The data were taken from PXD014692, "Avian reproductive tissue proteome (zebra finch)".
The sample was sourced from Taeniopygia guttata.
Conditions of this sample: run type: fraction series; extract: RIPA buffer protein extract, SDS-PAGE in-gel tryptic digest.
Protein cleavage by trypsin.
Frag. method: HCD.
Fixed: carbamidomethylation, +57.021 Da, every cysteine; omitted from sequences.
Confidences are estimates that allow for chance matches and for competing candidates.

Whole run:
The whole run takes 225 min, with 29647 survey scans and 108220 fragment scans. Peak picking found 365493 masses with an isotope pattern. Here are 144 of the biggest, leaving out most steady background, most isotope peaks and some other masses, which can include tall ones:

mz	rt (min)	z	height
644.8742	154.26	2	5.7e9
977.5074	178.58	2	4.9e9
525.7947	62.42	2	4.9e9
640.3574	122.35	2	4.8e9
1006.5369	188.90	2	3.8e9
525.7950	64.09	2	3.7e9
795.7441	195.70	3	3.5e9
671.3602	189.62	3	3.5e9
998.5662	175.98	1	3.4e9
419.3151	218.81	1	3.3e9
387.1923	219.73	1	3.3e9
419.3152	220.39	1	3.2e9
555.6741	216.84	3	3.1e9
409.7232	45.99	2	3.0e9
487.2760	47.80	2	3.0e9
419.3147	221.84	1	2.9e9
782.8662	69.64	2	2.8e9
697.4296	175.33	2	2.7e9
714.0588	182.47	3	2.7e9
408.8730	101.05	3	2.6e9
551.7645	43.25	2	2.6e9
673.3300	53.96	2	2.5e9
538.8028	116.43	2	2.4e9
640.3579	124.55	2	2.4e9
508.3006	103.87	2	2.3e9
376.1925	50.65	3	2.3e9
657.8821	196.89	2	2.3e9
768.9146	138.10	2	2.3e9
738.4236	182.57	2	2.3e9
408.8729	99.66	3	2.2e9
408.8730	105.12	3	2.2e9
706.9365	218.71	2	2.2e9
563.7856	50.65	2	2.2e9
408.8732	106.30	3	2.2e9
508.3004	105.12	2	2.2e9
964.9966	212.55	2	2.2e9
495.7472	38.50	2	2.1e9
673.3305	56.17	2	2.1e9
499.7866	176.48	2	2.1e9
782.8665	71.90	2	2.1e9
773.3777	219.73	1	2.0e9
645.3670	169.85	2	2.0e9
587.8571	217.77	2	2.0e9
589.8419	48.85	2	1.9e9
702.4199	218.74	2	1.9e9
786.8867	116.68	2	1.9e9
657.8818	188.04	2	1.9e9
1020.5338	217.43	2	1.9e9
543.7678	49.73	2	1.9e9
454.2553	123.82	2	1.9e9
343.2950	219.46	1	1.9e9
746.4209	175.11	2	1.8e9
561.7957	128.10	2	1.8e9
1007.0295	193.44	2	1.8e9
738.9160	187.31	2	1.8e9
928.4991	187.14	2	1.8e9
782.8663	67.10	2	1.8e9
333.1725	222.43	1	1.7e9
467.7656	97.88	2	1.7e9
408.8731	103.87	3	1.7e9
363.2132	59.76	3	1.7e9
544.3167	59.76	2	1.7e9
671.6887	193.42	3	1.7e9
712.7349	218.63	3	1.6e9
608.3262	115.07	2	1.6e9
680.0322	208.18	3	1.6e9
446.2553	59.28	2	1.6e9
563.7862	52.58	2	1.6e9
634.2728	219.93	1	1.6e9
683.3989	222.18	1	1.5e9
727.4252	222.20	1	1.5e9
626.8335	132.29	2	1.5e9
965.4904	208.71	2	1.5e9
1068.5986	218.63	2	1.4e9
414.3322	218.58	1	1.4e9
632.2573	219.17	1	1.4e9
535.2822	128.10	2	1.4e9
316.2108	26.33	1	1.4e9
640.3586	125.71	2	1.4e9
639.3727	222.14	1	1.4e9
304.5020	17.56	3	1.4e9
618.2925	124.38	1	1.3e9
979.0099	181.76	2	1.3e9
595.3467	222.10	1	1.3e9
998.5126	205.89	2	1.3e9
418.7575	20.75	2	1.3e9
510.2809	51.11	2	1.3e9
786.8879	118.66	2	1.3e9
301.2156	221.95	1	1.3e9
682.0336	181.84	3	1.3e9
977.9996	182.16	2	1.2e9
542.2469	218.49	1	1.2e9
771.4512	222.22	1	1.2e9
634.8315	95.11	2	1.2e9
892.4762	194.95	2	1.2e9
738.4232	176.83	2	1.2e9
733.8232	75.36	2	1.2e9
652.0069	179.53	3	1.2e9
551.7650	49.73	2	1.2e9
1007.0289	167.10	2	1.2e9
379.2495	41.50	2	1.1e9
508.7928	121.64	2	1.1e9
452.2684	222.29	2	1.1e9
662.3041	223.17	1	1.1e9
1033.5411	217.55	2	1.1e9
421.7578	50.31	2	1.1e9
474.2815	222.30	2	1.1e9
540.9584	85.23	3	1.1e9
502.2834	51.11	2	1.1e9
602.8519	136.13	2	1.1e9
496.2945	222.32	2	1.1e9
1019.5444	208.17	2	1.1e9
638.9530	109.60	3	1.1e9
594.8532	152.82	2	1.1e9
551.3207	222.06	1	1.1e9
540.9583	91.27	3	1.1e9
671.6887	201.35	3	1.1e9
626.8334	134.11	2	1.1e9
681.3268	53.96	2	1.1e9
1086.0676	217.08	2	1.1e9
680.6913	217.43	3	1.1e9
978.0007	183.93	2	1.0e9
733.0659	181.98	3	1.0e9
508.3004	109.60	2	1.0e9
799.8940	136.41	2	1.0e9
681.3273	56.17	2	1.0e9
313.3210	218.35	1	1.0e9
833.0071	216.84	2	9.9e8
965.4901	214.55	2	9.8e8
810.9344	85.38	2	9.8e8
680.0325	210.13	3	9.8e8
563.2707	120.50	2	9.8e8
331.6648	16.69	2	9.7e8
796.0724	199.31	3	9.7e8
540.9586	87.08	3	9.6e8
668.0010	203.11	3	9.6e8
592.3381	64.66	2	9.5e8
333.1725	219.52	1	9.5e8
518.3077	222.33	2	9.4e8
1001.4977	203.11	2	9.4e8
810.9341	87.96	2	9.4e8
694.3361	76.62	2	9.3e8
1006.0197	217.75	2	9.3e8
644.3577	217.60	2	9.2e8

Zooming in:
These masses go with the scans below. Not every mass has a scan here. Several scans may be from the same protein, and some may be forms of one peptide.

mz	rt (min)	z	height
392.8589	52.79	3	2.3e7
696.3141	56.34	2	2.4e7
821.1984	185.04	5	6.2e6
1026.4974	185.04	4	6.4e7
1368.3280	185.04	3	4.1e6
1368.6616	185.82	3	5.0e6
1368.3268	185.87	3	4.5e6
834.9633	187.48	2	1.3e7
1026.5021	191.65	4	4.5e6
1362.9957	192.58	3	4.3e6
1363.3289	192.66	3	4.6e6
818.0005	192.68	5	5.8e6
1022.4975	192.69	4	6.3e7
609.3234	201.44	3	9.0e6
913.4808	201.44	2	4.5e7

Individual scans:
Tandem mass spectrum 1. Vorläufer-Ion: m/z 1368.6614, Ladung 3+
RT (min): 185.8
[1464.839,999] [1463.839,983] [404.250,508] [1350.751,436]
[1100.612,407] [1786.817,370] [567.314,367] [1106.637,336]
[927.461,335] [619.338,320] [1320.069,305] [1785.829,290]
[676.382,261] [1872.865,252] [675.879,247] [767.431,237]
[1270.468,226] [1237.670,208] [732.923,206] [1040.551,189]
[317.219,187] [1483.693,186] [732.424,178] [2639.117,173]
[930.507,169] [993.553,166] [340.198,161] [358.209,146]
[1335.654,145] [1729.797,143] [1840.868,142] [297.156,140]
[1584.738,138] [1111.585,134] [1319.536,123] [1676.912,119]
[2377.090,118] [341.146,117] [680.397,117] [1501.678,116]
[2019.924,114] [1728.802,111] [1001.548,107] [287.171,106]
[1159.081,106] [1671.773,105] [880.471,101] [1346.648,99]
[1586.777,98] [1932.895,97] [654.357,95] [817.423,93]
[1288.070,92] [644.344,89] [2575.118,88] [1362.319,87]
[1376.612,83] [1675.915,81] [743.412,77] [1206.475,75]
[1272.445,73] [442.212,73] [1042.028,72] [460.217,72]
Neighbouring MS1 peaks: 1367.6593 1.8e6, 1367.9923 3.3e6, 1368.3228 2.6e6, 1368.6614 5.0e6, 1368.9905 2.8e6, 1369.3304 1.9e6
Putative peptide: ATGKPAQYIAVHIIPDQ(+0.98)MM(+15.99)SFGGSTDPCALCSLYSIGK picked at isotope +2
Match confidence: 0.90
From: Macrophage migration inhibitory factor (B5FYD1)
Assignments: 317.219 (y3), 404.250 (y4), 567.314 (y5), 680.397 (y6), 767.431 (y7), 927.461 (y8), 1040.551 (y9), 1111.585 (y10), 1483.693 (y13), 1584.738 (y14), 1671.773 (y15), 1728.802 (y16), 1785.829 (y17), 1932.895 (y18), 2019.924 (y19), 2639.117 (y24), 1320.069 (y24++), 1376.612 (y25++), 1501.678 (y27++), 1872.865 (y34++), 358.209 (b4), 654.357 (b7), 817.423 (b8), 930.507 (b9), 1001.548 (b10), 1100.612 (b11), 1237.670 (b12), 619.338 (b12++), 1350.751 (b13), 675.879 (b13++), 1463.839 (b14), 732.424 (b14++), 1675.915 (b16), 1042.028 (b19++), 1159.081 (b21++), 2575.118 (y24-CH4SO), 1288.070 (y24-CH4SO++), 340.198 (b4-H2O), 1840.868 (b34-H2O++), 1346.648 (precursor-CH4SO+++), 1362.319 (precursor-NH3+++), 287.171 (internal-TGK), 297.156 (internal-PAQ), 442.212 (internal-PCAL), 460.217 (internal-PAQY), 644.344 (internal-PAQYIA), 676.382 (b13++ M+1), 732.923 (b14++ M+1), 1464.839 (b14 M+1), 1676.912 (b16 M+1), 1729.797 (y16 M+1), 1786.817 (y17 M+1)

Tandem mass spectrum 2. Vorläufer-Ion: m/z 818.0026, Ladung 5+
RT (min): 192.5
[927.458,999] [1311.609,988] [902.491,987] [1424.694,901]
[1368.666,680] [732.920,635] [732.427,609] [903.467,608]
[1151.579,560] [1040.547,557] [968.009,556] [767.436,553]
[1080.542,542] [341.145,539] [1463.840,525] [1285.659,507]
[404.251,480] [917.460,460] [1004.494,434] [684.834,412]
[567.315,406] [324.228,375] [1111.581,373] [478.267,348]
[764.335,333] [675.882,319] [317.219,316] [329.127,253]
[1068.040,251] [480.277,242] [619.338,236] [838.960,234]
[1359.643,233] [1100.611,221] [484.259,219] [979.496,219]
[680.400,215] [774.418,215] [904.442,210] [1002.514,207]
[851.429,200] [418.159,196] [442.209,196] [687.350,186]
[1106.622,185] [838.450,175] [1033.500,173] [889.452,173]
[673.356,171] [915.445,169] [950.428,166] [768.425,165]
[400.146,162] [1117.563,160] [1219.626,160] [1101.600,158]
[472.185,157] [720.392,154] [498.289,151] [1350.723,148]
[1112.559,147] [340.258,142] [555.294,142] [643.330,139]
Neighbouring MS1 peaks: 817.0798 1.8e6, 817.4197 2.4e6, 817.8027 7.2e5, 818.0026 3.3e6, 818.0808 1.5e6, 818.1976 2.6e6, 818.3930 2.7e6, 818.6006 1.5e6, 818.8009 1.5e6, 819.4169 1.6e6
Putative peptide: ATGKPAQYIAVHIIPDQMMSFGGSTDPCALCSLYSIGK picked at isotope +1
Match confidence: 0.90
From: Macrophage migration inhibitory factor (B5FYD1)
Assignments: 317.219 (y3), 404.251 (y4), 567.315 (y5), 680.400 (y6), 767.436 (y7), 927.458 (y8), 1040.547 (y9), 1111.581 (y10), 1368.666 (y12), 684.834 (y12++), 1100.611 (b11), 619.338 (b12++), 675.882 (b13++), 1463.840 (b14), 732.427 (b14++), 902.491 (b17++), 968.009 (b18++), 1068.040 (b20-H2O++), 324.228 (internal-IIP), 329.127 (internal-PCA), 341.145 (internal-PDQ), 442.209 (internal-PCAL), 472.185 (internal-PDQM)

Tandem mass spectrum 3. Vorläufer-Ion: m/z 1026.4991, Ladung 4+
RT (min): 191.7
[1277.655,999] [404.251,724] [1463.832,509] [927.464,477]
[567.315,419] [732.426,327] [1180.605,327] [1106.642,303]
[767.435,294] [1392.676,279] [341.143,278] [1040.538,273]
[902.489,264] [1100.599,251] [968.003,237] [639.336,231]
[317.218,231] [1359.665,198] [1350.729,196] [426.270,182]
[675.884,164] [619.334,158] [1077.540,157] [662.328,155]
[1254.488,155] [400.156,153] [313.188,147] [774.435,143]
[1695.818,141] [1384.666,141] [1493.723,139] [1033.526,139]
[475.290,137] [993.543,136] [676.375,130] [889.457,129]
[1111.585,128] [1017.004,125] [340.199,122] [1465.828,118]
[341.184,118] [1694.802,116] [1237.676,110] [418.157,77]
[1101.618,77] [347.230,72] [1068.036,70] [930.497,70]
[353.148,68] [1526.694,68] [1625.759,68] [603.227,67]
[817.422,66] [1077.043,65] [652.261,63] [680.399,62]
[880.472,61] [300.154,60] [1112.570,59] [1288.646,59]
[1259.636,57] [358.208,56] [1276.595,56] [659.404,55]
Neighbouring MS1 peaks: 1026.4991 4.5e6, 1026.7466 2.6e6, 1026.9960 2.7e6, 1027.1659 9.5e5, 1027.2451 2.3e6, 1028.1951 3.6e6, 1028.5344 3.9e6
Putative peptide: ATGKPAQYIAVHIIPDQMMSFGGSTDP(+15.99)CALCSLYSIGK picked at isotope +2
Match confidence: 0.95
From: Macrophage migration inhibitory factor (B5FYD1)
Assignments: 317.218 (y3), 404.251 (y4), 567.315 (y5), 680.399 (y6), 767.435 (y7), 927.464 (y8), 1040.538 (y9), 1111.585 (y10), 1384.666 (y12), 358.208 (b4), 817.422 (b8), 930.497 (b9), 1100.599 (b11), 1237.676 (b12), 619.334 (b12++), 1350.729 (b13), 675.884 (b13++), 1463.832 (b14), 732.426 (b14++), 902.489 (b17++), 968.003 (b18++), 1033.526 (b19++), 1077.043 (b20++), 340.199 (b4-H2O), 341.184 (b4-NH3), 1068.036 (b20-H2O++), 341.143 (internal-PDQ), 603.227 (internal-PDQMM), 1077.540 (b20++ M+1)

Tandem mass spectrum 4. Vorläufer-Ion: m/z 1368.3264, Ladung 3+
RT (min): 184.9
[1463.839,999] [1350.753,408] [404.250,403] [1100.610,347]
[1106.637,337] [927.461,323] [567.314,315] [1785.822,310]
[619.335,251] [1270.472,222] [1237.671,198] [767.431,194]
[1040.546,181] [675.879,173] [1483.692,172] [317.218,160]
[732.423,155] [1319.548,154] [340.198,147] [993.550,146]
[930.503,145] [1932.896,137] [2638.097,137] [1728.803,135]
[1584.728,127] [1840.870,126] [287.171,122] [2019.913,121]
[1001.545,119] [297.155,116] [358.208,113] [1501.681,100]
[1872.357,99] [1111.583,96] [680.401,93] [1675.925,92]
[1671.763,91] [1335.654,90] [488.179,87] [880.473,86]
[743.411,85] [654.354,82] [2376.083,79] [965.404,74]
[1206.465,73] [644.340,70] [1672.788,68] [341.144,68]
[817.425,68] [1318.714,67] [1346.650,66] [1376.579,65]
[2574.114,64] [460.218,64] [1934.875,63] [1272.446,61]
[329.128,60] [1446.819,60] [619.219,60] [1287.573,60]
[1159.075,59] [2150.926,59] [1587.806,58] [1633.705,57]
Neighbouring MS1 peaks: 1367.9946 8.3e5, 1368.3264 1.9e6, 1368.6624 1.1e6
Putative peptide: ATGKPAQYIAVHIIPDQM(+15.99)MSFGGSTDPCALCSLYSIGK picked at isotope +2
Match confidence: 0.55
Next best: ATGKPAQYIAVHIIPDQMM(+15.99)SFGGSTDPCALCSLYSIGK picked at isotope +2 (0.40)
From: Macrophage migration inhibitory factor (B5FYD1)
Assignments, taking the likeliest candidate: 317.218 (y3), 404.250 (y4), 567.314 (y5), 680.401 (y6), 767.431 (y7), 927.461 (y8), 1040.546 (y9), 1111.583 (y10), 1483.692 (y13), 1584.728 (y14), 1671.763 (y15), 1728.803 (y16), 1785.822 (y17), 1932.896 (y18), 2019.913 (y19), 358.208 (b4), 654.354 (b7), 817.425 (b8), 930.503 (b9), 1001.545 (b10), 1100.610 (b11), 1237.671 (b12), 619.335 (b12++), 1350.753 (b13), 675.879 (b13++), 1463.839 (b14), 732.423 (b14++), 1675.925 (b16), 340.198 (b4-H2O), 1446.819 (b14-NH3), 287.171 (internal-TGK), 297.155 (internal-PAQ), 329.128 (internal-PCA), 341.144 (internal-PDQ), 460.218 (internal-PAQY), 488.179 (internal-PDQM(+15.99)), 619.219 (internal-PDQM(+15.99)M), 644.340 (internal-PAQYIA)

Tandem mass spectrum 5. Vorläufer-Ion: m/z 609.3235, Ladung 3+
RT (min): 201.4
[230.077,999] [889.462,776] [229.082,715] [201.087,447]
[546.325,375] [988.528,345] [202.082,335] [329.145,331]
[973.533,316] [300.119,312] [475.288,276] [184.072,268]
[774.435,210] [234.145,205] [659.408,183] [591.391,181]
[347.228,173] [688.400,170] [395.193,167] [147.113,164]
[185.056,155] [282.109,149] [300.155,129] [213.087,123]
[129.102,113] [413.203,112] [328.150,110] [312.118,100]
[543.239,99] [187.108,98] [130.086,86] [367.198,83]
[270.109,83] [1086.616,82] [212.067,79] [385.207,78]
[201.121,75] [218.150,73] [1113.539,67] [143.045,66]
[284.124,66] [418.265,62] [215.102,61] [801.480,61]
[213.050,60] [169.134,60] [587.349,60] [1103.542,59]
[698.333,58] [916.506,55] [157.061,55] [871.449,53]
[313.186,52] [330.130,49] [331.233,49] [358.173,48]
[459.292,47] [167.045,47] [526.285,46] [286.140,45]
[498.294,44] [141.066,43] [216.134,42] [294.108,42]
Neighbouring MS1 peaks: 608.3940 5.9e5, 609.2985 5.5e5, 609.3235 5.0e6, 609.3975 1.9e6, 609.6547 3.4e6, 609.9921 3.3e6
Putative peptide: (+42.01)-DAVPDSLLGDLTQQLAK
Match confidence: 0.85
From: Macrophage migration inhibitory factor (B5FYD1)
Assignments: 147.113 (y1), 218.150 (y2), 331.233 (y3), 459.292 (y4), 587.349 (y5), 688.400 (y6), 801.480 (y7), 916.506 (y8), 973.533 (y9), 1086.616 (y10), 229.082 (b2), 328.150 (b3), 129.102 (y1-H2O), 130.086 (y1-NH3), 201.121 (y2-NH3), 201.087 (a2), 300.155 (a3), 282.109 (internal-PDS-H2O), 286.140 (internal-LGD), 300.119 (internal-PDS), 313.186 (internal-QLA), 358.173 (internal-TQQ), 413.203 (internal-PDSL), 526.285 (internal-PDSLL)

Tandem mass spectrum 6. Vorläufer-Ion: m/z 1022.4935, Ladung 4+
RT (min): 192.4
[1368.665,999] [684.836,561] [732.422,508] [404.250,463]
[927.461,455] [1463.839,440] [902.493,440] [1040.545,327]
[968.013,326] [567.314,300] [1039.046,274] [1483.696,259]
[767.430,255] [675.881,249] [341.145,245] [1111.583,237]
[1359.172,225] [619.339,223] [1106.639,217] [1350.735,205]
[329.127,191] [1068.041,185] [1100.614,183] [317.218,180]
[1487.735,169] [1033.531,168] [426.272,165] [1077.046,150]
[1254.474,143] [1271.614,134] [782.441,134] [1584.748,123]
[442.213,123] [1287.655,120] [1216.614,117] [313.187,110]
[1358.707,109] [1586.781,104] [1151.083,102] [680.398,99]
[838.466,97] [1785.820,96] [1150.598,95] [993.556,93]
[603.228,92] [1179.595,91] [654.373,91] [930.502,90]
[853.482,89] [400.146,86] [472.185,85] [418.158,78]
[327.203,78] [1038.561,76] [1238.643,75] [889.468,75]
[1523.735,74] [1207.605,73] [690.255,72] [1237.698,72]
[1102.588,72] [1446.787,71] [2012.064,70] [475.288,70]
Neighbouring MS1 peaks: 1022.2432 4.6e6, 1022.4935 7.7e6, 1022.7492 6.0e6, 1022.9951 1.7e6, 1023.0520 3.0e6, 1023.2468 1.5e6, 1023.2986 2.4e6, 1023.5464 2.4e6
Putative peptide: ATGKPAQYIAVHIIPDQMMSFGGSTDPCALCSLYSIGK picked at isotope +2
Match confidence: 0.99
From: Macrophage migration inhibitory factor (B5FYD1)
Assignments: 317.218 (y3), 404.250 (y4), 567.314 (y5), 680.398 (y6), 767.430 (y7), 927.461 (y8), 1040.545 (y9), 1111.583 (y10), 1271.614 (y11), 1368.665 (y12), 684.836 (y12++), 1483.696 (y13), 1584.748 (y14), 1785.820 (y17), 930.502 (b9), 1100.614 (b11), 619.339 (b12++), 675.881 (b13++), 1463.839 (b14), 732.422 (b14++), 838.466 (b16++), 902.493 (b17++), 968.013 (b18++), 1033.531 (b19++), 1077.046 (b20++), 1207.605 (b23++), 1068.041 (b20-H2O++), 329.127 (internal-PCA), 341.145 (internal-PDQ), 442.213 (internal-PCAL), 472.185 (internal-PDQM), 603.228 (internal-PDQMM), 690.255 (internal-PDQMMS)

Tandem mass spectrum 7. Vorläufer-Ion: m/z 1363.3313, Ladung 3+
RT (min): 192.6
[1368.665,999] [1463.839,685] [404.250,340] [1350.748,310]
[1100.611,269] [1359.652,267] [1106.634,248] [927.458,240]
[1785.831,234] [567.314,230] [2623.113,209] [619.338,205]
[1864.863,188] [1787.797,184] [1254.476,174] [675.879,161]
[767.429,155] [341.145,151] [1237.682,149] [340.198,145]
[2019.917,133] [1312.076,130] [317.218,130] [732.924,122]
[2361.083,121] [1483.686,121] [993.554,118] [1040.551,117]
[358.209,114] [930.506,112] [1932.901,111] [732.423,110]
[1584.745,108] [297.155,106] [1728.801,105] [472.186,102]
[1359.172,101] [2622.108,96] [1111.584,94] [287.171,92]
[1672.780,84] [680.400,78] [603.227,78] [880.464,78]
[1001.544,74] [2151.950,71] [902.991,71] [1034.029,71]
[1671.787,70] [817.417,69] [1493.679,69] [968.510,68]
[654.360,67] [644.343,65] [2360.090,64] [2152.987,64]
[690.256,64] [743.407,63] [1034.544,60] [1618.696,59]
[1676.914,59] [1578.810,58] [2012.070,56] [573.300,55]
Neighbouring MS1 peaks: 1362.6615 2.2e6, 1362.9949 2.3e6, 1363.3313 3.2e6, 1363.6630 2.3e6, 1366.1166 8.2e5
Putative peptide: ATGKPAQYIAVHIIPDQ(+0.98)MMSFGGSTDPCALCSLYSIGK picked at isotope +2
Match confidence: 0.90
From: Macrophage migration inhibitory factor (B5FYD1)
Assignments: 317.218 (y3), 404.250 (y4), 567.314 (y5), 680.400 (y6), 767.429 (y7), 927.458 (y8), 1040.551 (y9), 1111.584 (y10), 1368.665 (y12), 1483.686 (y13), 1584.745 (y14), 1671.787 (y15), 1728.801 (y16), 1785.831 (y17), 1932.901 (y18), 2019.917 (y19), 2623.113 (y24), 1312.076 (y24++), 1493.679 (y27++), 1864.863 (y34++), 358.209 (b4), 654.360 (b7), 817.417 (b8), 930.506 (b9), 1001.544 (b10), 1100.611 (b11), 1237.682 (b12), 619.338 (b12++), 1350.748 (b13), 675.879 (b13++), 1463.839 (b14), 732.423 (b14++), 902.991 (b17++), 968.510 (b18++), 1034.029 (b19++), 1359.652 (b26++), 340.198 (b4-H2O), 287.171 (internal-TGK), 297.155 (internal-PAQ), 573.300 (internal-PAQYI), 644.343 (internal-PAQYIA), 732.924 (b14++ M+1), 1672.780 (y15 M+1)

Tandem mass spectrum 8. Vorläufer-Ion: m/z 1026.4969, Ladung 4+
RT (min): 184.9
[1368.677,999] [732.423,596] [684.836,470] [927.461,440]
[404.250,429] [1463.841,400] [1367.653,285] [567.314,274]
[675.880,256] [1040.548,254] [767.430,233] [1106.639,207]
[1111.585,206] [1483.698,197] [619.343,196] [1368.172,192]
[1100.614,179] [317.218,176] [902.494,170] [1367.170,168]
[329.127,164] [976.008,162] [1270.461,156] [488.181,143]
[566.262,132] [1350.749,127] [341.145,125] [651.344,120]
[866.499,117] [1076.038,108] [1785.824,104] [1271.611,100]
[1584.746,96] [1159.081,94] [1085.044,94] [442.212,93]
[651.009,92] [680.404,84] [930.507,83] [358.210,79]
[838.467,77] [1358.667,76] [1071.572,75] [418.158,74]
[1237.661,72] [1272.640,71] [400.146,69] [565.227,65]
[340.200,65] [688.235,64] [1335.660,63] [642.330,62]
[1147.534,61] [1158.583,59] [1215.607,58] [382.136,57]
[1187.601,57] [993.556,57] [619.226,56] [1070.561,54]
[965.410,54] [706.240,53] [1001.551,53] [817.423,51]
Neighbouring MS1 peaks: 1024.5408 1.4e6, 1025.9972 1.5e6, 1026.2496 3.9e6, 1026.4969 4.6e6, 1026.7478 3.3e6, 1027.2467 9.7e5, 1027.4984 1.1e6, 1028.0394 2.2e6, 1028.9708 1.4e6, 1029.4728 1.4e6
Putative peptide: ATGKPAQYIAVHIIPDQM(+15.99)MSFGGSTDPCALCSLYSIGK picked at isotope +2
Match confidence: 0.90
Next best: ATGKPAQYIAVHIIPDQMM(+15.99)SFGGSTDPCALCSLYSIGK picked at isotope +2 (0.10)
From: Macrophage migration inhibitory factor (B5FYD1)
Assignments, taking the likeliest candidate: 317.218 (y3), 404.250 (y4), 567.314 (y5), 680.404 (y6), 767.430 (y7), 927.461 (y8), 1040.548 (y9), 1111.585 (y10), 1271.611 (y11), 1368.677 (y12), 684.836 (y12++), 1483.698 (y13), 1584.746 (y14), 1785.824 (y17), 358.210 (b4), 817.423 (b8), 930.507 (b9), 1001.551 (b10), 1100.614 (b11), 1237.661 (b12), 619.343 (b12++), 1350.749 (b13), 675.880 (b13++), 1463.841 (b14), 732.423 (b14++), 838.467 (b16++), 902.494 (b17++), 976.008 (b18++), 651.009 (b18+++), 1085.044 (b20++), 1158.583 (b21++), 1215.607 (b23++), 1367.170 (b26++), 340.200 (b4-H2O), 1076.038 (b20-H2O++), 1367.653 (precursor+++), 329.127 (internal-PCA), 341.145 (internal-PDQ), 442.212 (internal-PCAL), 488.181 (internal-PDQM(+15.99)), 619.226 (internal-PDQM(+15.99)M), 651.344 (b18+++ M+1), 1159.081 (b21++ M+1)

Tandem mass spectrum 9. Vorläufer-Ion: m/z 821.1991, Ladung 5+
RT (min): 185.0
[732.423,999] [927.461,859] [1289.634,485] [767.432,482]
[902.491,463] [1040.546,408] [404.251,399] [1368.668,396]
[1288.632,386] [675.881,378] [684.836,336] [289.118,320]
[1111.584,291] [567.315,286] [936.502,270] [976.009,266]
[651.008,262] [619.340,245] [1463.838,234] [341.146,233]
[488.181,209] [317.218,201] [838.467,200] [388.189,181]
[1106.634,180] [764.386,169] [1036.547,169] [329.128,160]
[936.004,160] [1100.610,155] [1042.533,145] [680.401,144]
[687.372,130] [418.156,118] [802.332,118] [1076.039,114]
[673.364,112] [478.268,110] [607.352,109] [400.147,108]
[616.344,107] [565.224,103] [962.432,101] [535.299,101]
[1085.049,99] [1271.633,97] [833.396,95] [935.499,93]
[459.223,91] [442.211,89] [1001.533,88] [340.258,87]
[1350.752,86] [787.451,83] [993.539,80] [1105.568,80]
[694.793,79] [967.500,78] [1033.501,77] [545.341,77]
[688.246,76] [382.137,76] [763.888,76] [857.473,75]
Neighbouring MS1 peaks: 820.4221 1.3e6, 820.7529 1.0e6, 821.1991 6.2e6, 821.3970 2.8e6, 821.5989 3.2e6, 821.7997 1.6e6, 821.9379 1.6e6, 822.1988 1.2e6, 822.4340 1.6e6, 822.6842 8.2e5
Putative peptide: ATGKPAQYIAVHIIPDQM(+15.99)MSFGGSTDPCALCSLYSIGK picked at isotope +1
Match confidence: 0.90
Next best: ATGKPAQYIAVHIIPDQMM(+15.99)SFGGSTDPCALCSLYSIGK picked at isotope +1 (0.05)
From: Macrophage migration inhibitory factor (B5FYD1)
Assignments, taking the likeliest candidate: 317.218 (y3), 404.251 (y4), 567.315 (y5), 680.401 (y6), 767.432 (y7), 927.461 (y8), 1040.546 (y9), 1111.584 (y10), 1368.668 (y12), 684.836 (y12++), 1100.610 (b11), 619.340 (b12++), 1350.752 (b13), 675.881 (b13++), 1463.838 (b14), 732.423 (b14++), 838.467 (b16++), 902.491 (b17++), 976.009 (b18++), 651.008 (b18+++), 1085.049 (b20++), 967.500 (b18-NH3++), 1076.039 (b20-H2O++), 329.128 (internal-PCA), 341.146 (internal-PDQ), 442.211 (internal-PCAL), 488.181 (internal-PDQM(+15.99))

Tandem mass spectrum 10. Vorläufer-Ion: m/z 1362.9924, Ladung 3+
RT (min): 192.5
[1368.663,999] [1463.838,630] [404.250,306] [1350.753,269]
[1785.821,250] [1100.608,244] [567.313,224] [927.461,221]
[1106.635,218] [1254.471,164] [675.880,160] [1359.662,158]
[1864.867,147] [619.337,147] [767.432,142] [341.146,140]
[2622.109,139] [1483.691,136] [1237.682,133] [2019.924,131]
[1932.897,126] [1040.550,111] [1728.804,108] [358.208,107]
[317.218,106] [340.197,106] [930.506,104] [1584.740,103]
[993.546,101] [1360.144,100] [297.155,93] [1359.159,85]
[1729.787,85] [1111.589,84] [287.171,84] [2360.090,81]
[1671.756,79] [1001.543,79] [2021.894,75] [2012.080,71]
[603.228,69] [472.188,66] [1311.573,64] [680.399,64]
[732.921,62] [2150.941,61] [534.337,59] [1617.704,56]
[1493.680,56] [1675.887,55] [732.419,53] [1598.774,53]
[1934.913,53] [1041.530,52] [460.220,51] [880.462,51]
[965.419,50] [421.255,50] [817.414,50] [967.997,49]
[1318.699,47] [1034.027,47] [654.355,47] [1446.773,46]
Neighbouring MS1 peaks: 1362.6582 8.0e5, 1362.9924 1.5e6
Putative peptide: ATGKPAQYIAVHIIPDQMMSFGGSTDPCALCSLYSIGK picked at isotope +2
Match confidence: 0.75
Next best: ATGKPAQYIAVHIIPDQ(+0.98)MMSFGGSTDPCALCSLYSIGK picked at isotope +1 (0.25)
From: Macrophage migration inhibitory factor (B5FYD1)
Assignments, taking the likeliest candidate: 317.218 (y3), 404.250 (y4), 567.313 (y5), 680.399 (y6), 767.432 (y7), 927.461 (y8), 1040.550 (y9), 1111.589 (y10), 1368.663 (y12), 1483.691 (y13), 1584.740 (y14), 1671.756 (y15), 1728.804 (y16), 1785.821 (y17), 1932.897 (y18), 2019.924 (y19), 2150.941 (y20), 2622.109 (y24), 1311.573 (y24++), 358.208 (b4), 654.355 (b7), 817.414 (b8), 930.506 (b9), 1001.543 (b10), 1100.608 (b11), 1237.682 (b12), 619.337 (b12++), 1350.753 (b13), 675.880 (b13++), 1463.838 (b14), 732.419 (b14++), 1359.159 (b26++), 340.197 (b4-H2O), 287.171 (internal-TGK), 297.155 (internal-PAQ), 341.146 (internal-PDQ), 421.255 (internal-IAVH), 460.220 (internal-PAQY), 472.188 (internal-PDQM), 603.228 (internal-PDQMM), 732.921 (b14++ M+1), 1359.662 (b26++ M+1)

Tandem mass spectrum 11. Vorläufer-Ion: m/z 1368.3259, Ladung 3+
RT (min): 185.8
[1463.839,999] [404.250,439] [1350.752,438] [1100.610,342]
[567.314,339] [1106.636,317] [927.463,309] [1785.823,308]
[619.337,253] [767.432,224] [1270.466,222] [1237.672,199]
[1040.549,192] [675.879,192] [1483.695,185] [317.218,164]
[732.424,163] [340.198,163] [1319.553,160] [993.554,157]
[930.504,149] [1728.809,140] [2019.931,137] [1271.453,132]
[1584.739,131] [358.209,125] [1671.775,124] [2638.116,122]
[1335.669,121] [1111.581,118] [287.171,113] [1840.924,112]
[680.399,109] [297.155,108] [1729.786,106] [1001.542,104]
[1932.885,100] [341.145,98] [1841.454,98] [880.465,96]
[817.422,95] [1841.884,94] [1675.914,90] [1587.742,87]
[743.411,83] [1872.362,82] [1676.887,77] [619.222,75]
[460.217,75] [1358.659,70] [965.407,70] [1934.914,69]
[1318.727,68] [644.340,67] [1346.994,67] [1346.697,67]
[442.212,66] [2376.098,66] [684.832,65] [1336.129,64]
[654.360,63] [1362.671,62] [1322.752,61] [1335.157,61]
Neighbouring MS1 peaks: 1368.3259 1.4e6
Putative peptide: ATGKPAQYIAVHIIPDQM(+15.99)MSFGGSTDPCALCSLYSIGK picked at isotope +2
Match confidence: 0.50
Next best: ATGKPAQYIAVHIIPDQMM(+15.99)SFGGSTDPCALCSLYSIGK picked at isotope +2 (0.45)
From: Macrophage migration inhibitory factor (B5FYD1)
Assignments, taking the likeliest candidate: 317.218 (y3), 404.250 (y4), 567.314 (y5), 680.399 (y6), 767.432 (y7), 927.463 (y8), 1040.549 (y9), 1111.581 (y10), 684.832 (y12++), 1483.695 (y13), 1584.739 (y14), 1671.775 (y15), 1728.809 (y16), 1785.823 (y17), 1932.885 (y18), 2019.931 (y19), 2638.116 (y24), 1319.553 (y24++), 1872.362 (y34++), 358.209 (b4), 654.360 (b7), 817.422 (b8), 930.504 (b9), 1001.542 (b10), 1100.610 (b11), 1237.672 (b12), 619.337 (b12++), 1350.752 (b13), 675.879 (b13++), 1463.839 (b14), 732.424 (b14++), 1675.914 (b16), 1587.742 (b30++), 340.198 (b4-H2O), 1322.752 (a13), 287.171 (internal-TGK), 297.155 (internal-PAQ), 341.145 (internal-PDQ), 442.212 (internal-PCAL), 460.217 (internal-PAQY), 619.222 (internal-PDQM(+15.99)M), 644.340 (internal-PAQYIA)

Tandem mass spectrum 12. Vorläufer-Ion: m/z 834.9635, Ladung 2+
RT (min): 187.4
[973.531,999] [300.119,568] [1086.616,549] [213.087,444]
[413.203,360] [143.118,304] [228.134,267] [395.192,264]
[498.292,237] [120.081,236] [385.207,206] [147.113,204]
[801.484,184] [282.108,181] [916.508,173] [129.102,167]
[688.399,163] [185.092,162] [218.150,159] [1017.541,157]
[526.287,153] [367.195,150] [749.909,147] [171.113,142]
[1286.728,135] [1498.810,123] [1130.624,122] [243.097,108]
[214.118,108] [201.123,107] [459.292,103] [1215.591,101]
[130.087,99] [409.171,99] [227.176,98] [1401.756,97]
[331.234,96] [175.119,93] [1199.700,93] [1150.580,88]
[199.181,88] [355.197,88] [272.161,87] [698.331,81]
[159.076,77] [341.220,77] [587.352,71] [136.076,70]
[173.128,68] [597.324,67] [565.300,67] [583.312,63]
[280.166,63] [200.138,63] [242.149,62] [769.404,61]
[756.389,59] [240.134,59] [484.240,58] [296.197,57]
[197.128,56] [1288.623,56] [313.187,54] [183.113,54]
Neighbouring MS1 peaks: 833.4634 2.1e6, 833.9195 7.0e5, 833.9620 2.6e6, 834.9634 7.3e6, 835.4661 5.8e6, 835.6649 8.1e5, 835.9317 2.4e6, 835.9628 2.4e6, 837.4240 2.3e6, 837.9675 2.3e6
Relative to scan 5, the neutral mass is about 157.04 Da lighter. The peaks in common include scan 5's y3, y4, y5, y6, y7, y8, y9 and y10. Moved by the same mass: that scan's b3 to 171.113 (b2 here).
Putative peptide: AVPDSLLGDLTQQLAK
Match confidence: 0.99
From: Macrophage migration inhibitory factor (B5FYD1)
Assignments: 147.113 (y1), 218.150 (y2), 331.234 (y3), 459.292 (y4), 587.352 (y5), 688.399 (y6), 801.484 (y7), 916.508 (y8), 973.531 (y9), 1086.616 (y10), 1199.700 (y11), 1286.728 (y12), 1401.756 (y13), 1498.810 (y14), 749.909 (y14++), 171.113 (b2), 583.312 (b6), 129.102 (y1-H2O), 130.087 (y1-NH3), 200.138 (y2-H2O), 201.123 (y2-NH3), 565.300 (b6-H2O), 143.118 (a2), 185.092 (internal-PD-CO), 197.128 (internal-VP), 199.181 (internal-LL-CO), 213.087 (internal-PD), 227.176 (internal-LL), 242.149 (internal-QL), 282.108 (internal-PDS-H2O), 300.119 (internal-PDS), 313.187 (internal-QLA), 413.203 (internal-PDSL), 526.287 (internal-PDSLL)

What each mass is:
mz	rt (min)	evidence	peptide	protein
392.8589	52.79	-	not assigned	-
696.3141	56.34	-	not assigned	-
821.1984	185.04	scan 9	ATGKPAQYIAVHIIPDQM(+15.99)MSFGGSTDPCALCSLYSIGK picked at isotope +1 (site uncertain)	Macrophage migration inhibitory factor (B5FYD1)
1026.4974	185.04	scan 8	ATGKPAQYIAVHIIPDQM(+15.99)MSFGGSTDPCALCSLYSIGK picked at isotope +2 (site uncertain)	Macrophage migration inhibitory factor (B5FYD1)
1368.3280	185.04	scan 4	ATGKPAQYIAVHIIPDQM(+15.99)MSFGGSTDPCALCSLYSIGK picked at isotope +2 (site uncertain)	Macrophage migration inhibitory factor (B5FYD1)
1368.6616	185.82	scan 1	ATGKPAQYIAVHIIPDQ(+0.98)MM(+15.99)SFGGSTDPCALCSLYSIGK picked at isotope +2	Macrophage migration inhibitory factor (B5FYD1)
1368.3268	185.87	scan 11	ATGKPAQYIAVHIIPDQM(+15.99)MSFGGSTDPCALCSLYSIGK picked at isotope +2 (site uncertain)	Macrophage migration inhibitory factor (B5FYD1)
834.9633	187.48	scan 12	AVPDSLLGDLTQQLAK	Macrophage migration inhibitory factor (B5FYD1)
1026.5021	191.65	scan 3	ATGKPAQYIAVHIIPDQMMSFGGSTDP(+15.99)CALCSLYSIGK picked at isotope +2	Macrophage migration inhibitory factor (B5FYD1)
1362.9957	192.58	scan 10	ATGKPAQYIAVHIIPDQMMSFGGSTDPCALCSLYSIGK picked at isotope +2 (uncertain)	Macrophage migration inhibitory factor (B5FYD1)
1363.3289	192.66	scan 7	ATGKPAQYIAVHIIPDQ(+0.98)MMSFGGSTDPCALCSLYSIGK picked at isotope +2	Macrophage migration inhibitory factor (B5FYD1)
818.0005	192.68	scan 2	ATGKPAQYIAVHIIPDQMMSFGGSTDPCALCSLYSIGK picked at isotope +1	Macrophage migration inhibitory factor (B5FYD1)
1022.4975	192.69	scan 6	ATGKPAQYIAVHIIPDQMMSFGGSTDPCALCSLYSIGK picked at isotope +2	Macrophage migration inhibitory factor (B5FYD1)
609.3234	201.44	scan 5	(+42.01)-DAVPDSLLGDLTQQLAK	Macrophage migration inhibitory factor (B5FYD1)
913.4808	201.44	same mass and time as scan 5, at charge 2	(+42.01)-DAVPDSLLGDLTQQLAK	Macrophage migration inhibitory factor (B5FYD1)

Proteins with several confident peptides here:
- Scans 1, 2, 3, 4, 5, 6, 7, 8, 9, 10, 11 and 12: 3 peptides of Macrophage migration inhibitory factor (B5FYD1). These scans cover residues 13-67 of its 115 residues.